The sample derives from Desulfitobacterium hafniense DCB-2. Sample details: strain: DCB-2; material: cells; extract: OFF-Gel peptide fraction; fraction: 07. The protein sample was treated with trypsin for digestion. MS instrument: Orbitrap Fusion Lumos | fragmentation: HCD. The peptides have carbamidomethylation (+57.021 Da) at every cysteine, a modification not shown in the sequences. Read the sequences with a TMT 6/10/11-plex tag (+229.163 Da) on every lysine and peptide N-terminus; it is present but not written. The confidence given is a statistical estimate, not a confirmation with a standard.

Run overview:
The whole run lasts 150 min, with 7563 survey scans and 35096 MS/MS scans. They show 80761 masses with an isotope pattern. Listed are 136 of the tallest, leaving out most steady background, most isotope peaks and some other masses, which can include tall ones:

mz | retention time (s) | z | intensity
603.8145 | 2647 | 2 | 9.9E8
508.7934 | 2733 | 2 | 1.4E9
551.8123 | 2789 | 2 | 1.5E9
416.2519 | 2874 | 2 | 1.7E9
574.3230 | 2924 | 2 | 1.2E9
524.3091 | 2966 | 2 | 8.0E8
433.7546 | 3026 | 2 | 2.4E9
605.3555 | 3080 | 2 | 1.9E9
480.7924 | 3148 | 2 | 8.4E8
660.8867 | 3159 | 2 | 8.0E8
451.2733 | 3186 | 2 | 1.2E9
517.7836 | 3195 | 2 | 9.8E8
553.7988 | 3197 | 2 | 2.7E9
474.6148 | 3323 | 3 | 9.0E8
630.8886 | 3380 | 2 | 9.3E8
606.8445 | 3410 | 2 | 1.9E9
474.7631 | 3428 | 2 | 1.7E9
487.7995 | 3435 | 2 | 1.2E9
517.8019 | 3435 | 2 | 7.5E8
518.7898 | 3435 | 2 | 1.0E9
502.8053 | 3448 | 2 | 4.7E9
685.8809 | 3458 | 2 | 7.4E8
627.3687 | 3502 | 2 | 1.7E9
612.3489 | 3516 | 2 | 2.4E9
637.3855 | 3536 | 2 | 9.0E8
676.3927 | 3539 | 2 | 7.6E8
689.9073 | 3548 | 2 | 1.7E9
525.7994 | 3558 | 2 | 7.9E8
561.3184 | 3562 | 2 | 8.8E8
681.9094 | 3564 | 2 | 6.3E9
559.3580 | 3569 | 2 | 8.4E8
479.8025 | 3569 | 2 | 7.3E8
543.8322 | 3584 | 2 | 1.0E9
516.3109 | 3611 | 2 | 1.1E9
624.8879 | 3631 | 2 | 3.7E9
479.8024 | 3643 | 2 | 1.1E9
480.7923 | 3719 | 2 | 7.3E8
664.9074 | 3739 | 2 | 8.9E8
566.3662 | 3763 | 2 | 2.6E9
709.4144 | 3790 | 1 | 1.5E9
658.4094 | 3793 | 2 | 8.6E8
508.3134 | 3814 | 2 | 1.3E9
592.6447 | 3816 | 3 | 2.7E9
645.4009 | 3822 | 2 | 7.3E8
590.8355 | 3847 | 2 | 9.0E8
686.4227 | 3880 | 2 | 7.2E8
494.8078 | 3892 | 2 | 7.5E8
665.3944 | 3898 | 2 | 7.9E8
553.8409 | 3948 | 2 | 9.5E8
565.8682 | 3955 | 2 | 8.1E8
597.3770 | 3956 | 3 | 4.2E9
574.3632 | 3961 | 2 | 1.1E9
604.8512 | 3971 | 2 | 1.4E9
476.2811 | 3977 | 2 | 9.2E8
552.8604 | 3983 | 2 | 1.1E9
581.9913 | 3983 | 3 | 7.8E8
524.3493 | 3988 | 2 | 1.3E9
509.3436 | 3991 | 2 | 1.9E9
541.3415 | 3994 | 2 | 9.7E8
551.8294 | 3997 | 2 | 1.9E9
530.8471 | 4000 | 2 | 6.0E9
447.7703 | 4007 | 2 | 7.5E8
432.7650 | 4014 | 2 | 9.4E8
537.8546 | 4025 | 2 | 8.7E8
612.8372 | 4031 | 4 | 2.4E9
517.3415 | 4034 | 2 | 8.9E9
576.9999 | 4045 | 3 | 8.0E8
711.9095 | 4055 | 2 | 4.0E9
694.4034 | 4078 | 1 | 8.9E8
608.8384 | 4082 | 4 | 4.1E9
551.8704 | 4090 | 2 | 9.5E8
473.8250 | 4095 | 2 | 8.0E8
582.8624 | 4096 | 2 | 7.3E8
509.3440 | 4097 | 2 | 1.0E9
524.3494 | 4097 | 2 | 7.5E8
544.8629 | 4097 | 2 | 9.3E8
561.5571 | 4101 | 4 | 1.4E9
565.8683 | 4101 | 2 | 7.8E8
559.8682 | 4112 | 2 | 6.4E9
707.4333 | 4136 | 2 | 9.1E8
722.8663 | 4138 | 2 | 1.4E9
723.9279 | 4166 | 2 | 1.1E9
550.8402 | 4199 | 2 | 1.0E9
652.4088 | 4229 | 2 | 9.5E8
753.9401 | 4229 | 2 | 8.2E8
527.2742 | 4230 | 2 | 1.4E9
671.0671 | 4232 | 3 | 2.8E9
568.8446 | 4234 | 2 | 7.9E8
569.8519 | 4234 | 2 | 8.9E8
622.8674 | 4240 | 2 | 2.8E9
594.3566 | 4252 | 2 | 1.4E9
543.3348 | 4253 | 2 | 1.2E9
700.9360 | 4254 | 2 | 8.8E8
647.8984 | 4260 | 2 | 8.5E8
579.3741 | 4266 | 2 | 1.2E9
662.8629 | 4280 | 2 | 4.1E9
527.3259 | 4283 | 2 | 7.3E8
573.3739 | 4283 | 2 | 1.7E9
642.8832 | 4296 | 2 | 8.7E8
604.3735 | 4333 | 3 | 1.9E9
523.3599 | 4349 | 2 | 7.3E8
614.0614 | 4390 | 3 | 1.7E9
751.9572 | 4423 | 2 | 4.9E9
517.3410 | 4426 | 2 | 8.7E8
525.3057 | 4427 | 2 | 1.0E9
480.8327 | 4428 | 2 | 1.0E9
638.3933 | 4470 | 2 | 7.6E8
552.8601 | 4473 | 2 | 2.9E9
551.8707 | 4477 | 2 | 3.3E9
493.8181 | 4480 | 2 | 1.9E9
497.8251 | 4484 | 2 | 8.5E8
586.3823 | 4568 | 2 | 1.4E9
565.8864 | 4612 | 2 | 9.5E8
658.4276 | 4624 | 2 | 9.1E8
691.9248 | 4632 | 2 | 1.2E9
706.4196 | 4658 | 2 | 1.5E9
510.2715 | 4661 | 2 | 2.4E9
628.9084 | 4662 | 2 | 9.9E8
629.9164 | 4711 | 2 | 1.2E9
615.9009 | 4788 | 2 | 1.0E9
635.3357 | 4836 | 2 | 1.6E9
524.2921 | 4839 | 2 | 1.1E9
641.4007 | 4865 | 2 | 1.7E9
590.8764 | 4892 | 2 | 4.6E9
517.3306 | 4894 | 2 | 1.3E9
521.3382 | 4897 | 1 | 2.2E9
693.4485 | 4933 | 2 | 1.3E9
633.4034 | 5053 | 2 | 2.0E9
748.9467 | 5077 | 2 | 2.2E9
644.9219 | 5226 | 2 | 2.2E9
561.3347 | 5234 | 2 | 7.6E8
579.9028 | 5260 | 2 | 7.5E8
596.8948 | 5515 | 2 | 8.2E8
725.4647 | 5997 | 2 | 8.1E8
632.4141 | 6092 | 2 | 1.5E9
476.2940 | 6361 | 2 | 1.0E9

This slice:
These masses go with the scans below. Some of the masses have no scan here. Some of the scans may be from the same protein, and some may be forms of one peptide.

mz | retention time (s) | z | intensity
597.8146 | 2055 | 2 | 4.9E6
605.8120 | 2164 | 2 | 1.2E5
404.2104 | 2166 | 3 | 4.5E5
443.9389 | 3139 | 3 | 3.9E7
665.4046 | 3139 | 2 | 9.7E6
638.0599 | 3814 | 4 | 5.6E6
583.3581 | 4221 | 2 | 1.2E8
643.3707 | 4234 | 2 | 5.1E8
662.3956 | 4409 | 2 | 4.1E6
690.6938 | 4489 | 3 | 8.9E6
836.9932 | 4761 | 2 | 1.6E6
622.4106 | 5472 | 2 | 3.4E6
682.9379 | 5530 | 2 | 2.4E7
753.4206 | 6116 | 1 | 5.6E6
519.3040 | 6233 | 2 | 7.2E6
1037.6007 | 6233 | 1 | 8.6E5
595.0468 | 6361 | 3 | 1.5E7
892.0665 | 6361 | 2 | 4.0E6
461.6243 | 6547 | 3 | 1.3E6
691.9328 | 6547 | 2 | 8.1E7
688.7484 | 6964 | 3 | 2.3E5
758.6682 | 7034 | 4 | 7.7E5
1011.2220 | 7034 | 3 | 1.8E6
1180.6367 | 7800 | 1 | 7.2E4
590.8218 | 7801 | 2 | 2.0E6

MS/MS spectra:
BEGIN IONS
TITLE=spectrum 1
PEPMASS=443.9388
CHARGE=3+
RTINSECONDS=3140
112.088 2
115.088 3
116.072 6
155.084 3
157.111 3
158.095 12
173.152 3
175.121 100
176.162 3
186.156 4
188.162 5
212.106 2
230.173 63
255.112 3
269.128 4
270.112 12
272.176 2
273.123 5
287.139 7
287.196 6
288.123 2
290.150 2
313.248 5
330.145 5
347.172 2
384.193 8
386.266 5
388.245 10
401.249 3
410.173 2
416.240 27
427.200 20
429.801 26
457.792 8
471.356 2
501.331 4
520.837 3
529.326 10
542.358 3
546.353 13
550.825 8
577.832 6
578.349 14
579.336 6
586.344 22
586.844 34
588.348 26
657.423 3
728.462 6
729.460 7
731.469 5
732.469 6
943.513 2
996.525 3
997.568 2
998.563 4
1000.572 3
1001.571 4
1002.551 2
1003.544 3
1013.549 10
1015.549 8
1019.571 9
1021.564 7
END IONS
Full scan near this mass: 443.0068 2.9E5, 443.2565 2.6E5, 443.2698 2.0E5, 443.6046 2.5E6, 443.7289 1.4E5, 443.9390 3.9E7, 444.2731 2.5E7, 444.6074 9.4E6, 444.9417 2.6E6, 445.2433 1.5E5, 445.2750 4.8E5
Marked peaks: 175.12 [y(1) +R] | 290.15 [y(2) +D] | 347.17 [y(3) +G] | 401.25 [y(5)²⁺ +KP] | 457.79 [y(6)²⁺ +L] | 287.20 [b(1) +G] | 416.24 [b(2) +E] | 529.33 [b(3) +L] | 520.84 [b(6)²⁺ +KPG] | 578.35 [b(7)²⁺ +D] | 157.11 [y(1)-H2O] | 158.10 [y(1)-NH3] | 273.12 [y(2)-NH3] | 330.15 [y(3)-NH3] | 427.20 [y(4)-NH3] | 388.25 [a(2)] | 501.33 [a(3)] | 270.11 [int PGD] | 112.09 [R-NH3 immonium] | 230.17 [intact tag]
Proposed sequence: GELKPGDR, probability 0.99

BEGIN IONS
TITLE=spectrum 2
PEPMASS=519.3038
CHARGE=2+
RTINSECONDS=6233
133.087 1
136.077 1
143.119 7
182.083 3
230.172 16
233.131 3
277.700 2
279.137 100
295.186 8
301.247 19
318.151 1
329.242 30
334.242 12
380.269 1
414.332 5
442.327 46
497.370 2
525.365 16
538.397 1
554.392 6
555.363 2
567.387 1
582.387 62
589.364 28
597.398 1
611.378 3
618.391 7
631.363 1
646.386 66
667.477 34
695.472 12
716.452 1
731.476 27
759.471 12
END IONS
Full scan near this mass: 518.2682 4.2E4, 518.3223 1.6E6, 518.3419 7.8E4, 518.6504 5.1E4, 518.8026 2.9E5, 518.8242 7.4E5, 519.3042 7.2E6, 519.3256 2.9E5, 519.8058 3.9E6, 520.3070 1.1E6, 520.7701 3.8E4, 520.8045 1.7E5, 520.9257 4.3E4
Marked peaks: 182.08 [y(1) +Y] | 279.14 [y(2) +P] | 329.24 [b(1) +V] | 442.33 [b(2) +L] | 589.36 [b(3) +M(ox)] | 646.39 [b(4) +G] | 759.47 [b(5) +I] | 525.37 [b(3)-CH4SO] | 582.39 [b(4)-CH4SO] | 695.47 [b(5)-CH4SO] | 301.25 [a(1)] | 414.33 [a(2)] | 618.39 [a(4)] | 731.48 [a(5)] | 318.15 [int LM(ox)G] | 136.08 [Y immonium] | 230.17 [intact tag]
Proposed sequence: VLM(ox)GIPY, probability 0.99

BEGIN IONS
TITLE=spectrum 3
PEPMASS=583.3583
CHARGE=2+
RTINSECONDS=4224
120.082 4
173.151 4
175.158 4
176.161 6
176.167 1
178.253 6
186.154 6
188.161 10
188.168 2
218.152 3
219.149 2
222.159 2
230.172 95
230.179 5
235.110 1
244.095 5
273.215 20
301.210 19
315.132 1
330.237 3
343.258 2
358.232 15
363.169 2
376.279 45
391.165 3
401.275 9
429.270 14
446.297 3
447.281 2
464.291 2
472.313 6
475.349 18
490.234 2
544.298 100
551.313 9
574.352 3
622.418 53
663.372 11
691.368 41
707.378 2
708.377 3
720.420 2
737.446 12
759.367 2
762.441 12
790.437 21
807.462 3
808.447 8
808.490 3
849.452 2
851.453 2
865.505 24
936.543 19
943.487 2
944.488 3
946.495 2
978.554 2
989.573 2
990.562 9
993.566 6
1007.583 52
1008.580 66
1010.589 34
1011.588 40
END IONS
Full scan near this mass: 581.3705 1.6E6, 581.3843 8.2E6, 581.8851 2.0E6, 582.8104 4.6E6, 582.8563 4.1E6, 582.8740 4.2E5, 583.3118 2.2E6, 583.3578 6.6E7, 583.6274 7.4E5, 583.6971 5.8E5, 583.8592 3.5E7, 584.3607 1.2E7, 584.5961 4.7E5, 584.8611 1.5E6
Marked peaks: 376.28 [y(1) +K] | 475.35 [y(2) +V] | 622.42 [y(3) +F] | 737.45 [y(4) +D] | 808.49 [y(5) +A] | 865.51 [y(6) +G] | 301.21 [b(1) +A] | 358.23 [b(2) +G] | 429.27 [b(3) +A] | 544.30 [b(4) +D] | 691.37 [b(5) +F] | 790.44 [b(6) +V] | 720.42 [y(4)-NH3] | 273.22 [a(1)] | 330.24 [a(2)] | 401.28 [a(3)] | 663.37 [a(5)] | 762.44 [a(6)] | 574.35 [precursor-H2O²⁺] | 244.10 [int GAD] | 391.17 [int GADF] | 120.08 [F immonium] | 230.17 [intact tag]
Proposed sequence: AGADFVK, probability 0.99

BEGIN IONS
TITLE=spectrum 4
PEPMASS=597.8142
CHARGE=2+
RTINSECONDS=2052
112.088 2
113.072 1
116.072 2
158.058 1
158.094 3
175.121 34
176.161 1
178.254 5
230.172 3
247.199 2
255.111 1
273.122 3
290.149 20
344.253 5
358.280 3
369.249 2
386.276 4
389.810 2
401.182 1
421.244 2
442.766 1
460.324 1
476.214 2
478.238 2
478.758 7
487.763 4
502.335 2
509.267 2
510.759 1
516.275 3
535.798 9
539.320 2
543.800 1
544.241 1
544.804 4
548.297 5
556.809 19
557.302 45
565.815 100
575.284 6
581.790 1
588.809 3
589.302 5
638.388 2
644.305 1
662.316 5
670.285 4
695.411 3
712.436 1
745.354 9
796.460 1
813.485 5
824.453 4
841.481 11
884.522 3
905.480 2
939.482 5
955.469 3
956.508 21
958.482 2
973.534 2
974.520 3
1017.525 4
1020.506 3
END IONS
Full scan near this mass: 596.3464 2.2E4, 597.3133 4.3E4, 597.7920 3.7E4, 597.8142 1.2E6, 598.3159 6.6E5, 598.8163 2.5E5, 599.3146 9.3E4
Marked peaks: 175.12 [y(1) +R] | 290.15 [y(2) +D] | 476.21 [y(4) +GE] | 575.28 [y(5) +V] | 662.32 [y(6) +S] | 386.28 [b(1) +R] | 905.48 [b(6)] | 1020.51 [b(7) +D] | 510.76 [b(7)²⁺] | 158.09 [y(1)-NH3] | 273.12 [y(2)-NH3] | 401.18 [y(3)-H2O] | 644.31 [y(6)-H2O] | 745.35 [y(7)-CH4SO] | 712.44 [b(5)-CH4SO] | 841.48 [b(6)-CH4SO] | 956.51 [b(7)-CH4SO] | 358.28 [a(1)] | 565.82 [precursor-CH4SO²⁺] | 588.81 [precursor-H2O²⁺] | 589.30 [precursor-NH3²⁺] | 112.09 [R-NH3 immonium] | 230.17 [intact tag]
Proposed sequence: RM(ox)SVGEDR, probability 0.99

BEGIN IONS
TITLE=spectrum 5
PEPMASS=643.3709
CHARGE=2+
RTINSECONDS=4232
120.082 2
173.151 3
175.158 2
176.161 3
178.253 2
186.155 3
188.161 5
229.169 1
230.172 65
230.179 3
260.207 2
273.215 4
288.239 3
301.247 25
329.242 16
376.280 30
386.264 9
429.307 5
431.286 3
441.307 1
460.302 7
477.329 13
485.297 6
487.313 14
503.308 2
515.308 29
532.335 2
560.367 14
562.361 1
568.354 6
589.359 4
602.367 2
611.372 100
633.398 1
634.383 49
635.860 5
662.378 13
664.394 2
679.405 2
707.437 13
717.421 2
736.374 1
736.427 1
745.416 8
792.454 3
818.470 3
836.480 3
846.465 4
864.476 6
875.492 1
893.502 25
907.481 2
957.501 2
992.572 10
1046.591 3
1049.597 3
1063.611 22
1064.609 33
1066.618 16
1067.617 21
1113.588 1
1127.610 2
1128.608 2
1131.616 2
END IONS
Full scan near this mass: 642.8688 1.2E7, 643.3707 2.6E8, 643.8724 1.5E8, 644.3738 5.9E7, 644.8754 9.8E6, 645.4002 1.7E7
Marked peaks: 376.28 [y(1) +K] | 477.33 [y(2) +T] | 957.50 [y(6)] | 329.24 [b(1) +V] | 386.26 [b(2) +G] | 515.31 [b(3) +E] | 662.38 [b(4) +F] | 460.30 [y(2)-NH3] | 560.37 [y(3)-CH4SO] | 707.44 [y(4)-CH4SO] | 836.48 [y(5)-CH4SO] | 893.50 [y(6)-CH4SO] | 745.42 [b(5)-CH4SO] | 846.47 [b(6)-CH4SO] | 301.25 [a(1)] | 487.31 [a(3)] | 634.38 [a(4)] | 611.37 [precursor-CH4SO²⁺] | 120.08 [F immonium] | 230.17 [intact tag]
Proposed sequence: VGEFM(ox)TK, probability 0.99

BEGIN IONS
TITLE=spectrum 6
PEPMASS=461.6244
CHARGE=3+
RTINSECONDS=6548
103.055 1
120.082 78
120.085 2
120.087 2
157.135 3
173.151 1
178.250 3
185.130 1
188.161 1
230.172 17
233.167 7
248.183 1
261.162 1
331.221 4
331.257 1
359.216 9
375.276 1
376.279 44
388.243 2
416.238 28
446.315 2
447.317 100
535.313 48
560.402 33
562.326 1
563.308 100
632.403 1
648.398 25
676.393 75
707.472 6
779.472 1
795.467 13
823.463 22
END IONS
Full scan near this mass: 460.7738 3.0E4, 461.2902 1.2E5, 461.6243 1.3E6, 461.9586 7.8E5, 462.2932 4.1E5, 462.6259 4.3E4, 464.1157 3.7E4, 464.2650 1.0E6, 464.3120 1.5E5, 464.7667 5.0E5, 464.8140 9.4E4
Marked peaks: 376.28 [y(1) +K] | 447.32 [y(2) +A] | 560.40 [y(3) +L] | 707.47 [y(4) +F] | 359.22 [b(1) +E] | 416.24 [b(2) +G] | 563.31 [b(3) +F] | 676.39 [b(4) +L] | 823.46 [b(5) +F] | 331.22 [a(1)] | 388.24 [a(2)] | 535.31 [a(3)] | 648.40 [a(4)] | 795.47 [a(5)] | 157.14 [int LA-CO] | 185.13 [int LA] | 233.17 [int FL-CO] | 261.16 [int FL] | 120.08 [F immonium] | 230.17 [intact tag]
Proposed sequence: EGFLFLAK, probability 0.99

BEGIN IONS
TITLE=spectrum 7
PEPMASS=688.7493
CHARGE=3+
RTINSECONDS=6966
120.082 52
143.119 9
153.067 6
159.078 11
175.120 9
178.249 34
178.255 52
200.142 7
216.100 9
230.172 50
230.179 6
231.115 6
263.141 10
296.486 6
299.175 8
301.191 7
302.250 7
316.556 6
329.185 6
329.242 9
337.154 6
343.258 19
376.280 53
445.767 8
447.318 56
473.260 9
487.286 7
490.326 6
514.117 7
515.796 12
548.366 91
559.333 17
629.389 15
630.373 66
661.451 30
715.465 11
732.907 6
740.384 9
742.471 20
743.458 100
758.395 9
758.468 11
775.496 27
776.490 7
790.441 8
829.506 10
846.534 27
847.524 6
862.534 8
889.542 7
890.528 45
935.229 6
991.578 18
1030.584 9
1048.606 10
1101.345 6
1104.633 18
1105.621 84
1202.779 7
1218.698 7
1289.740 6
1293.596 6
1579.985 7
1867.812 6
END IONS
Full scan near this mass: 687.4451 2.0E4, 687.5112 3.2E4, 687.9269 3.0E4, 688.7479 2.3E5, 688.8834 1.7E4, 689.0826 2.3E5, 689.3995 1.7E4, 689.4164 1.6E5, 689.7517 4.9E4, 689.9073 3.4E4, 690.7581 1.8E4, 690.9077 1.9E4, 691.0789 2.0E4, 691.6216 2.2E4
Marked peaks: 376.28 [y(1) +K] | 447.32 [y(2) +A] | 548.37 [y(3) +T] | 661.45 [y(4) +L] | 775.50 [y(5) +N] | 846.53 [y(6) +A] | 343.26 [b(1) +I] | 559.33 [b(3) +SQ(deam)] | 630.37 [b(4) +A] | 743.46 [b(5) +L] | 890.53 [b(6) +F] | 991.58 [b(7) +T] | 1048.61 [b(8) +G] | 1105.62 [b(9) +G] | 1218.70 [b(10) +I] | 1289.74 [b(11) +A] | 758.47 [y(5)-NH3] | 829.51 [y(6)-NH3] | 1030.58 [b(8)-H2O] | 715.47 [a(5)] | 862.53 [a(6)] | 159.08 [int TG] | 216.10 [int TGG] | 299.18 [int IAN] | 329.19 [int NLT] | 120.08 [F immonium] | 230.17 [intact tag]
Proposed sequence: ISQ(deam)ALFTGGIANLTAK, probability 0.98

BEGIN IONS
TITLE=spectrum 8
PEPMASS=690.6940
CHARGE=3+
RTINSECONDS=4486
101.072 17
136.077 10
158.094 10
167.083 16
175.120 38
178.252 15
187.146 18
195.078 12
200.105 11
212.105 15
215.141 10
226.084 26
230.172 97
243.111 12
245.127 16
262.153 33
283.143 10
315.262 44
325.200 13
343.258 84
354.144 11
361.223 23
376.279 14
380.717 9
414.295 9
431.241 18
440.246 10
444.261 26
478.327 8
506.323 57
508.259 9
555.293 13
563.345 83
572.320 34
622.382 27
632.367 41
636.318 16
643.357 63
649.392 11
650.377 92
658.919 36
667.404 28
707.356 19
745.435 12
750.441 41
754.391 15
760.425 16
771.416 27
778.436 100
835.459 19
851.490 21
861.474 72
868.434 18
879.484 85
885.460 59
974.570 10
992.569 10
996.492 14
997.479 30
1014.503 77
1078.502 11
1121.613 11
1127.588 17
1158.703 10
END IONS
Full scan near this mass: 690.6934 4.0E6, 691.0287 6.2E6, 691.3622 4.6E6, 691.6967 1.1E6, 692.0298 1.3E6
Marked peaks: 175.12 [y(1) +R] | 262.15 [y(2) +S] | 361.22 [y(3) +V] | 508.26 [y(4) +M(ox)] | 636.32 [y(5) +Q] | 707.36 [y(6) +A] | 1078.50 [y(9) +ENQ] | 343.26 [b(1) +I] | 506.32 [b(2) +Y] | 563.35 [b(3) +G] | 650.38 [b(4) +S] | 778.44 [b(5) +Q] | 879.48 [b(6) +T] | 992.57 [b(7) +I] | 1121.61 [b(8) +E] | 158.09 [y(1)-NH3] | 245.13 [y(2)-NH3] | 444.26 [y(4)-CH4SO] | 572.32 [y(5)-CH4SO] | 643.36 [y(6)-CH4SO] | 771.42 [y(7)-CH4SO] | 885.46 [y(8)-CH4SO] | 1014.50 [y(9)-CH4SO] | 1127.59 [y(10)-CH4SO] | 632.37 [b(4)-H2O] | 760.43 [b(5)-H2O] | 861.47 [b(6)-H2O] | 315.26 [a(1)] | 478.33 [a(2)] | 622.38 [a(4)] | 750.44 [a(5)] | 851.49 [a(6)] | 187.15 [int TI-CO] | 200.11 [int QA] | 215.14 [int TI] | 243.11 [int NQ] | 101.07 [Q immonium] | 136.08 [Y immonium] | 230.17 [intact tag]
Proposed sequence: IYGSQTIENQAQM(ox)VSR, probability 0.99

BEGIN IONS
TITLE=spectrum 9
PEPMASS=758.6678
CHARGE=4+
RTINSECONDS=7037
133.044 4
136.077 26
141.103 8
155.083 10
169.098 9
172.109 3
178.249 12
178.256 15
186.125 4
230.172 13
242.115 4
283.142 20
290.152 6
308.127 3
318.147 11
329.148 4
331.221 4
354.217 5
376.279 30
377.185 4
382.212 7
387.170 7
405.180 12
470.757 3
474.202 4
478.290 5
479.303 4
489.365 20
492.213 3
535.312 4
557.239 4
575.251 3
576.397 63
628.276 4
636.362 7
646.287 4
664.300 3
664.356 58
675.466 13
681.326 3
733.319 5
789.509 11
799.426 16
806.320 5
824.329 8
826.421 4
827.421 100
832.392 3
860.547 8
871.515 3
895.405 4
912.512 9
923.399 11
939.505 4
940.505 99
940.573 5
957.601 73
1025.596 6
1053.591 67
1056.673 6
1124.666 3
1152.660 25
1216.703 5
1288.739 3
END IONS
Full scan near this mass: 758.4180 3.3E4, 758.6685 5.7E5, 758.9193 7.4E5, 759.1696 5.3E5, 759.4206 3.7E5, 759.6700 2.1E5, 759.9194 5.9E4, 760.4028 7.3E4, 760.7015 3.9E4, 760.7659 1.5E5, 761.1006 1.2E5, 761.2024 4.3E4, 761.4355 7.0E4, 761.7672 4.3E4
Marked peaks: 376.28 [y(1) +K] | 489.37 [y(2) +L] | 576.40 [y(3) +S] | 675.47 [y(4) +V] | 789.51 [y(5) +N] | 860.55 [y(6) +A] | 957.60 [y(7) +P] | 479.30 [y(7)²⁺] | 1056.67 [y(8) +V] | 1216.70 [y(9) +C] | 331.22 [b(1) +T] | 478.29 [b(2) +F] | 535.31 [b(3) +G] | 664.36 [b(4) +E] | 827.42 [b(5) +Y] | 940.51 [b(6) +L] | 1053.59 [b(7) +L] | 1152.66 [b(8) +V] | 940.57 [y(7)-NH3] | 636.36 [a(4)] | 799.43 [a(5)] | 912.51 [a(6)] | 1025.60 [a(7)] | 1124.67 [a(8)] | 141.10 [int PA-CO] | 155.08 [int PG] | 169.10 [int PA] | 283.14 [int PAN] | 308.13 [int GYS] | 318.15 [int PGY] | 382.21 [int VPAN] | 405.18 [int PGYS] | 492.21 [int PGYSS] | 133.04 [C(cam) immonium] | 136.08 [Y immonium] | 230.17 [intact tag]
Proposed sequence: TFGEYLLVPGYSSTACVPANVSLK, probability 0.99

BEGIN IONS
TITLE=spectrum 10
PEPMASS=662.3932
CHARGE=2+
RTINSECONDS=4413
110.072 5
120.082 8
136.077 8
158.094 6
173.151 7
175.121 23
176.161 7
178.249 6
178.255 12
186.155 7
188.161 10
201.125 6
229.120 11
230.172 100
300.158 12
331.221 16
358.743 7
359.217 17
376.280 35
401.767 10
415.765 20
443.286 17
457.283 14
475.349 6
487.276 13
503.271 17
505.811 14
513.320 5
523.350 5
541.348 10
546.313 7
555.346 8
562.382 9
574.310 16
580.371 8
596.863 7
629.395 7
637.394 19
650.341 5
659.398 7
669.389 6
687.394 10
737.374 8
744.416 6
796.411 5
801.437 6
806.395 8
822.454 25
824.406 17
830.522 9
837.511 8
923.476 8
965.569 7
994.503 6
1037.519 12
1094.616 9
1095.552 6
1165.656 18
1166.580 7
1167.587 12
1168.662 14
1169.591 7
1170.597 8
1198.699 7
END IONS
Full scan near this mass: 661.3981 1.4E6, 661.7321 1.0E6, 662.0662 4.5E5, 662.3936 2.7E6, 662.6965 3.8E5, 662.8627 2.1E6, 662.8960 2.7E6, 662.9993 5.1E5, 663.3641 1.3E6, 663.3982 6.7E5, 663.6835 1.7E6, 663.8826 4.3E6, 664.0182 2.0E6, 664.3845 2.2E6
Marked peaks: 376.28 [y(1) +K] | 523.35 [y(2) +F] | 580.37 [y(3) +G] | 637.39 [y(4) +G] | 837.51 [y(6) +SL] | 965.57 [y(7) +Q] | 359.22 [b(1) +E] | 487.28 [b(2) +Q] | 574.31 [b(3) +S] | 687.39 [b(4) +L] | 744.42 [b(5) +G] | 801.44 [b(6) +G] | 669.39 [b(4)-H2O] | 331.22 [a(1)] | 546.31 [a(3)] | 659.40 [a(4)] | 120.08 [F immonium] | 230.17 [intact tag]
Proposed sequence: EQSLGGFK, probability 0.99

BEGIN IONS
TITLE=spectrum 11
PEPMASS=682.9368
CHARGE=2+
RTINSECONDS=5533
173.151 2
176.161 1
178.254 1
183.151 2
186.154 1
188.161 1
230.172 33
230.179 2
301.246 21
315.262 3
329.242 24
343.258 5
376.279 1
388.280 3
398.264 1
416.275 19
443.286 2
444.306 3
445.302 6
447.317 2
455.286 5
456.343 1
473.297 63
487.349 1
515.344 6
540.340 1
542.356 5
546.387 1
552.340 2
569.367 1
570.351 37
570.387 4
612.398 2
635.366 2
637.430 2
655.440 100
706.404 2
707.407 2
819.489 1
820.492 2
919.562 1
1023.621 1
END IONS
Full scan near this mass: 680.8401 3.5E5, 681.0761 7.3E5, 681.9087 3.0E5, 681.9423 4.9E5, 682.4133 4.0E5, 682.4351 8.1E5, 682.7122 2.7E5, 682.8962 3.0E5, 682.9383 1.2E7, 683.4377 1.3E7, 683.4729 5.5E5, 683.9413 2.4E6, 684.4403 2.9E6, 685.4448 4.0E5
Marked peaks: 376.28 [y(1) +K] | 447.32 [y(2) +A] | 546.39 [y(3) +V] | 343.26 [b(1) +I] | 635.37 [b(3) +YE] | 706.40 [b(4) +A] | 819.49 [b(5) +I] | 315.26 [a(1)] | 230.17 [intact tag]
Proposed sequence: IYEAIVAK, probability 0.90

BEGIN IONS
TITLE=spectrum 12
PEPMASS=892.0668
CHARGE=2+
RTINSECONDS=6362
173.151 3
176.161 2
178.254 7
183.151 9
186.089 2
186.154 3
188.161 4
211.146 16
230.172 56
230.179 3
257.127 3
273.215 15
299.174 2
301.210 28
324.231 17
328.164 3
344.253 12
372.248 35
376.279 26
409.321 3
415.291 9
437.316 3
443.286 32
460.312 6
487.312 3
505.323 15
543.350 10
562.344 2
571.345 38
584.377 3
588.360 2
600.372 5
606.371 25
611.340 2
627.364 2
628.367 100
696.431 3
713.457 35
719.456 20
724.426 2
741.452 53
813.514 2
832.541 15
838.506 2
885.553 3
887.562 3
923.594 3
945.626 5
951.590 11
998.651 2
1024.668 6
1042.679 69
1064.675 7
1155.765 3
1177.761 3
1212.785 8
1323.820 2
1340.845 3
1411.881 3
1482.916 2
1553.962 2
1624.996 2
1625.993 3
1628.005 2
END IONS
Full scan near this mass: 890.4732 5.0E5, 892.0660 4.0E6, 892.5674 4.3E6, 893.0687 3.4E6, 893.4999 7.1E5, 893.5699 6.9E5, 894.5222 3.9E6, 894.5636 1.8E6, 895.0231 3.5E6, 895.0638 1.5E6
Marked peaks: 376.28 [y(1) +K] | 505.32 [y(2) +E] | 606.37 [y(3) +T] | 719.46 [y(4) +L] | 832.54 [y(5) +L] | 945.63 [y(6) +L] | 1042.68 [y(7) +P] | 1155.77 [y(8) +I] | 1212.79 [y(9) +G] | 1340.85 [y(10) +Q] | 1411.88 [y(11) +A] | 1482.92 [y(12) +A] | 301.21 [b(1) +A] | 372.25 [b(2) +A] | 443.29 [b(3) +A] | 571.35 [b(4) +Q] | 628.37 [b(5) +G] | 741.45 [b(6) +I] | 838.51 [b(7) +P] | 951.59 [b(8) +L] | 1064.68 [b(9) +L] | 1177.76 [b(10) +L] | 487.31 [y(2)-H2O] | 588.36 [y(3)-H2O] | 1024.67 [y(7)-H2O] | 1323.82 [y(10)-NH3] | 611.34 [b(5)-NH3] | 724.43 [b(6)-NH3] | 273.22 [a(1)] | 344.25 [a(2)] | 415.29 [a(3)] | 543.35 [a(4)] | 600.37 [a(5)] | 713.46 [a(6)] | 923.59 [a(8)] | 183.15 [int IP-CO] | 186.09 [int QG] | 211.15 [int IP] | 257.13 [int AQG] | 299.17 [int QGI] | 324.23 [int IPL] | 328.16 [int AAQG] | 437.32 [int IPLL] | 230.17 [intact tag]
Proposed sequence: AAAQGIPLLLTEK, probability 0.99

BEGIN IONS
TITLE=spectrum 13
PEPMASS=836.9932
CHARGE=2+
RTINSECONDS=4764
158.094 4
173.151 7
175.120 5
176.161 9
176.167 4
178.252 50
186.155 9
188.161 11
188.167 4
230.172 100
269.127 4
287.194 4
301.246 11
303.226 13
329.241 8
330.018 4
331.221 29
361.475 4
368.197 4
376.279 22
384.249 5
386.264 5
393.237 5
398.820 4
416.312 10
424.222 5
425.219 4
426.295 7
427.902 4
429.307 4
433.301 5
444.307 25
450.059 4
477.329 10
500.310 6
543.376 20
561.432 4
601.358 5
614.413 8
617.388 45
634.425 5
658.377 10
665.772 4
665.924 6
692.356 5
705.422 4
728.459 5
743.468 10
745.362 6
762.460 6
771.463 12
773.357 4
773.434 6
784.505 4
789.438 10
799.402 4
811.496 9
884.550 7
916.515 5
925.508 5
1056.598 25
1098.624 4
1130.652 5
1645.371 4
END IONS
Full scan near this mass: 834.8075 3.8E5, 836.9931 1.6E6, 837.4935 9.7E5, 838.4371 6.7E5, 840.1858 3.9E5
Marked peaks: 376.28 [y(1) +K] | 433.30 [y(2) +G] | 617.39 [y(4) +PS] | 789.44 [y(6) +GD] | 329.24 [b(1) +V] | 386.26 [b(2) +G] | 500.31 [b(4) +GG] | 601.36 [b(5) +T] | 658.38 [b(6) +G] | 771.46 [b(7) +L] | 884.55 [b(8) +I] | 1056.60 [b(10) +GD] | 301.25 [a(1)] | 743.47 [a(7)] | 230.17 [intact tag]
Proposed sequence: VGGGTGLIGDPSGK, probability 0.99

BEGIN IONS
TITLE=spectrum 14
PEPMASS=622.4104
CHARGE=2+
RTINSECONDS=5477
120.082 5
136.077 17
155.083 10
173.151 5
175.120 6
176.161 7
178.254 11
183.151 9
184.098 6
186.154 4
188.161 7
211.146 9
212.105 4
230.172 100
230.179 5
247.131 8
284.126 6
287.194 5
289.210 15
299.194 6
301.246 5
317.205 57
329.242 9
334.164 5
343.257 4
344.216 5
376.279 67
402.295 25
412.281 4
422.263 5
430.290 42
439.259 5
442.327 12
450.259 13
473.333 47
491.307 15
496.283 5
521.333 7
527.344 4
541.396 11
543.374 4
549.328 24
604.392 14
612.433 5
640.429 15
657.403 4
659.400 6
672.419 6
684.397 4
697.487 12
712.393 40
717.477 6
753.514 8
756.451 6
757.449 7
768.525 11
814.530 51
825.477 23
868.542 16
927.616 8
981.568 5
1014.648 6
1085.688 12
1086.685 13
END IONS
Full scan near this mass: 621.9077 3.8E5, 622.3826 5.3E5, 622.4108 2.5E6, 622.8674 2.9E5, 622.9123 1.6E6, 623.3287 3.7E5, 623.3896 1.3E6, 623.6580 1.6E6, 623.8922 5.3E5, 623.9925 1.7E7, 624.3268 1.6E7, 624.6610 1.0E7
Marked peaks: 376.28 [y(1) +K] | 491.31 [y(2) +D] | 604.39 [y(3) +I] | 717.48 [y(4) +L] | 814.53 [y(5) +P] | 927.62 [y(6) +L] | 317.21 [b(1) +S] | 430.29 [b(2) +L] | 527.34 [b(3) +P] | 640.43 [b(4) +L] | 753.51 [b(5) +I] | 868.54 [b(6) +D] | 412.28 [b(2)-H2O] | 289.21 [a(1)] | 402.30 [a(2)] | 612.43 [a(4)] | 439.26 [int PLID] | 230.17 [intact tag]
Proposed sequence: SLPLIDK, probability 0.99

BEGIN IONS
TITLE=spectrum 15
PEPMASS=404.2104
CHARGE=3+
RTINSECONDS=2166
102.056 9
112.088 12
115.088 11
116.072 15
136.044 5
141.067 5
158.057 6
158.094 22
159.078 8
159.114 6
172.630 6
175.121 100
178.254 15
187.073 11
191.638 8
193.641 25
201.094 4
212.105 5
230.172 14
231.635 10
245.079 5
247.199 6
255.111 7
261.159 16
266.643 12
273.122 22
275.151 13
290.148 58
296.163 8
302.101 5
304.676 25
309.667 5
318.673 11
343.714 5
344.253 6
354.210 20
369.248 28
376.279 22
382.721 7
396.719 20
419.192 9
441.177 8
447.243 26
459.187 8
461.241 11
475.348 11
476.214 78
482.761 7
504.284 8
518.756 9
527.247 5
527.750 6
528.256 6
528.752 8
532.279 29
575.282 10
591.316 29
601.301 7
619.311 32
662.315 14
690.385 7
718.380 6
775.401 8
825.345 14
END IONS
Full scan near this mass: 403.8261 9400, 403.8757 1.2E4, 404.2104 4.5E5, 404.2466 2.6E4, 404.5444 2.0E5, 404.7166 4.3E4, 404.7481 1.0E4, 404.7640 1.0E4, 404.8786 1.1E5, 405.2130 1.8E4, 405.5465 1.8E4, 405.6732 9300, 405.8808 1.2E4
Relative to scan 4, the neutral mass is about 16.00 Da heavier. The peaks in common include scan 4's y(1), y(2), y(4), y(5) and y(6). Shifted by that mass, divided by the ion's charge: that scan's b(7)²⁺ to 518.76.
Marked peaks: 175.12 [y(1) +R] | 290.15 [y(2) +D] | 419.19 [y(3) +E] | 476.21 [y(4) +G] | 575.28 [y(5) +V] | 662.32 [y(6) +S] | 825.35 [y(7) +M(diox)] | 193.64 [b(1)²⁺ +R] | 318.67 [b(3)²⁺ +M(diox)S] | 396.72 [b(5)²⁺ +VG] | 461.24 [b(6)²⁺ +E] | 518.76 [b(7)²⁺ +D] | 158.09 [y(1)-NH3] | 273.12 [y(2)-NH3] | 201.09 [y(3)-H2O²⁺] | 459.19 [y(4)-NH3] | 532.28 [b(2)-NH3] | 266.64 [b(2)-NH3²⁺] | 619.31 [b(3)-NH3] | 309.67 [b(3)-H2O²⁺] | 718.38 [b(4)-NH3] | 775.40 [b(5)-NH3] | 159.08 [int GE-CO] | 187.07 [int GE] | 245.08 [int ED] | 302.10 [int GED] | 102.06 [E immonium] | 112.09 [R-NH3 immonium] | 230.17 [intact tag]
Proposed sequence: RM(diox)SVGEDR, probability 0.90

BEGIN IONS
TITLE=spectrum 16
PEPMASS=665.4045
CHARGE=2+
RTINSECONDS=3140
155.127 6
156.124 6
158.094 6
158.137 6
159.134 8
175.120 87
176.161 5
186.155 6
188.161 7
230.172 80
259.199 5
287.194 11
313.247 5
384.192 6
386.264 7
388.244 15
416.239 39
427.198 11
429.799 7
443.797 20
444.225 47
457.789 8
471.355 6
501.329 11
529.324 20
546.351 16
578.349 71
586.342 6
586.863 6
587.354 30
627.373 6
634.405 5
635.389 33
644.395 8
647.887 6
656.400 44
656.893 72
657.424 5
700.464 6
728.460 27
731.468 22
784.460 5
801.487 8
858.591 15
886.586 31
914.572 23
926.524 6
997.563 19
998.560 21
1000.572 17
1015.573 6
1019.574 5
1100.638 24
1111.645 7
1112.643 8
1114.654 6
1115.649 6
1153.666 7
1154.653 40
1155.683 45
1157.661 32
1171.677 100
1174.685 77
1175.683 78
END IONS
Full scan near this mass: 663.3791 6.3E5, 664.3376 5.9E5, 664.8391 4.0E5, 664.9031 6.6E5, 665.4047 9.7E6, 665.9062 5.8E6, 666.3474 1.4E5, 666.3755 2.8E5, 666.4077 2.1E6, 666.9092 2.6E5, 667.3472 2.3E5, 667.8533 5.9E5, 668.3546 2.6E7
The same neutral mass as scan 1, at another charge and at about the same time. Recurring here: that scan's b(1), b(2), b(3), b(7)²⁺, y(1) and y(6)²⁺.
Marked peaks: 175.12 [y(1) +R] | 444.23 [y(4) +PGD] | 801.49 [y(5) +K] | 914.57 [y(6) +L] | 457.79 [y(6)²⁺] | 287.19 [b(1) +G] | 416.24 [b(2) +E] | 529.32 [b(3) +L] | 886.59 [b(4) +K] | 443.80 [b(4)²⁺] | 1155.68 [b(7) +PGD] | 578.35 [b(7)²⁺] | 158.09 [y(1)-NH3] | 427.20 [y(4)-NH3] | 784.46 [y(5)-NH3] | 259.20 [a(1)] | 388.24 [a(2)] | 501.33 [a(3)] | 858.59 [a(4)] | 656.40 [precursor-H2O²⁺] | 656.89 [precursor-NH3²⁺] | 471.36 [int LK] | 627.37 [int KPGD] | 230.17 [intact tag]
Proposed sequence: GELKPGDR, probability 0.95

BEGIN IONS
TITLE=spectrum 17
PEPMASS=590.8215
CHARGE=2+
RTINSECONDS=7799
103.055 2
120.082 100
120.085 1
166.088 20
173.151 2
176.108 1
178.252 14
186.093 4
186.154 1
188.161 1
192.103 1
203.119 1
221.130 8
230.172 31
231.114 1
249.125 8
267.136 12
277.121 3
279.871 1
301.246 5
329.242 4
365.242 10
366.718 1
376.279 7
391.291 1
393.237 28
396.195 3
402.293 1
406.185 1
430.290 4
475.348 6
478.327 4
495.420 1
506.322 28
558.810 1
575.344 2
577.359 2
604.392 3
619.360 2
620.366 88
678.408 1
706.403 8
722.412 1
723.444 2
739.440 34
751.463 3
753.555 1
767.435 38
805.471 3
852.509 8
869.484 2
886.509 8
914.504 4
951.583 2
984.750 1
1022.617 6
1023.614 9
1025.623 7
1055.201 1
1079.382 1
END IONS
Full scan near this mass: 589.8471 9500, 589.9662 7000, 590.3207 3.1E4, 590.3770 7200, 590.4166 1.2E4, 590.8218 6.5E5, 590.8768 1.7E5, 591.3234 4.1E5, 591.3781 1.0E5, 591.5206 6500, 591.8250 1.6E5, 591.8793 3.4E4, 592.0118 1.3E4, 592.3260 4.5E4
Marked peaks: 166.09 [y(1) +F] | 267.14 [y(2) +T] | 393.24 [b(1) +Y] | 506.32 [b(2) +L] | 620.37 [b(3) +N] | 767.44 [b(4) +F] | 914.50 [b(5) +F] | 249.13 [y(2)-H2O] | 396.20 [y(3)-H2O] | 365.24 [a(1)] | 478.33 [a(2)] | 739.44 [a(4)] | 886.51 [a(5)] | 120.08 [F immonium] | 230.17 [intact tag]
Proposed sequence: YLNFFTF, probability 0.98

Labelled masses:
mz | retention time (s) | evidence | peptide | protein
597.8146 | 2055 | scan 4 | RM(ox)SVGEDR | tyrS
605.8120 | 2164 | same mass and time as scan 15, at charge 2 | RM(diox)SVGEDR | tyrS
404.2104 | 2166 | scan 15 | RM(diox)SVGEDR | tyrS
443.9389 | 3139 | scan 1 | GELKPGDR | GntR domain protein (B8FPJ0)
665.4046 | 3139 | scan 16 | GELKPGDR | GntR domain protein (B8FPJ0)
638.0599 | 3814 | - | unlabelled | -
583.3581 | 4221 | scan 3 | AGADFVK | IMP dehydrogenase (B8G1I1)
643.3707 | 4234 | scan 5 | VGEFM(ox)TK | IMP dehydrogenase (B8G1I1)
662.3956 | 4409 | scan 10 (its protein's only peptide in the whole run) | EQSLGGFK | Amino acid permease-associated region (B8FVB0) (rests on one peptide)
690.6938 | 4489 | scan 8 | IYGSQTIENQAQM(ox)VSR | IMP dehydrogenase (B8G1I1)
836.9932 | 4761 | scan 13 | VGGGTGLIGDPSGK | tyrS
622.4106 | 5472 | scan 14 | SLPLIDK | IMP dehydrogenase (B8G1I1)
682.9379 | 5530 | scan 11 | IYEAIVAK | GntR domain protein (B8FPJ0)
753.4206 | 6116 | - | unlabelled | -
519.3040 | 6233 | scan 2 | VLM(ox)GIPY | Glycoside hydrolase family 18 (B8FWJ2)
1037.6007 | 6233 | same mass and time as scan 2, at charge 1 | VLM(ox)GIPY | Glycoside hydrolase family 18 (B8FWJ2)
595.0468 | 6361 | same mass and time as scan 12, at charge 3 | AAAQGIPLLLTEK | Glycoside hydrolase family 18 (B8FWJ2)
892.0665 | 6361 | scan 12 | AAAQGIPLLLTEK | Glycoside hydrolase family 18 (B8FWJ2)
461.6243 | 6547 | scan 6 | EGFLFLAK | IMP dehydrogenase (B8G1I1)
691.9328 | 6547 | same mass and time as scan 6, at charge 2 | EGFLFLAK | IMP dehydrogenase (B8G1I1)
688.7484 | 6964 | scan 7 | ISQ(deam)ALFTGGIANLTAK | tyrS
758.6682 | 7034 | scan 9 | TFGEYLLVPGYSSTACVPANVSLK | IMP dehydrogenase (B8G1I1)
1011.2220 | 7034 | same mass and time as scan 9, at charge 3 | TFGEYLLVPGYSSTACVPANVSLK | IMP dehydrogenase (B8G1I1)
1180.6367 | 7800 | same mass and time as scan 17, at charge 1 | YLNFFTF | tyrS
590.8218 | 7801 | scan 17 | YLNFFTF | tyrS

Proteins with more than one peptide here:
- Scans 1, 11 and 16: 2 peptides of GntR domain protein (Dhaf_3404, B8FPJ0). These scans cover residues 26-33 and 203-210 of its 245 residues.
- Scans 2 and 12: 2 peptides of Glycoside hydrolase family 18 (Dhaf_4489, B8FWJ2). These scans cover residues 186-198 and 567-573 of its 688 residues.
- Scans 3, 5, 6, 8, 9 and 14: 6 peptides of IMP dehydrogenase (Dhaf_3214, B8G1I1). These scans cover residues 11-34, 80-95, 163-169, 196-202 and 296-310 of its 503 residues.
- Scans 4, 7, 13, 15 and 17: 4 peptides of Tyrosine--tRNA ligase (tyrS, B8G0N6). These scans cover residues 68-81, 207-214, 267-273 and 319-334 of its 420 residues.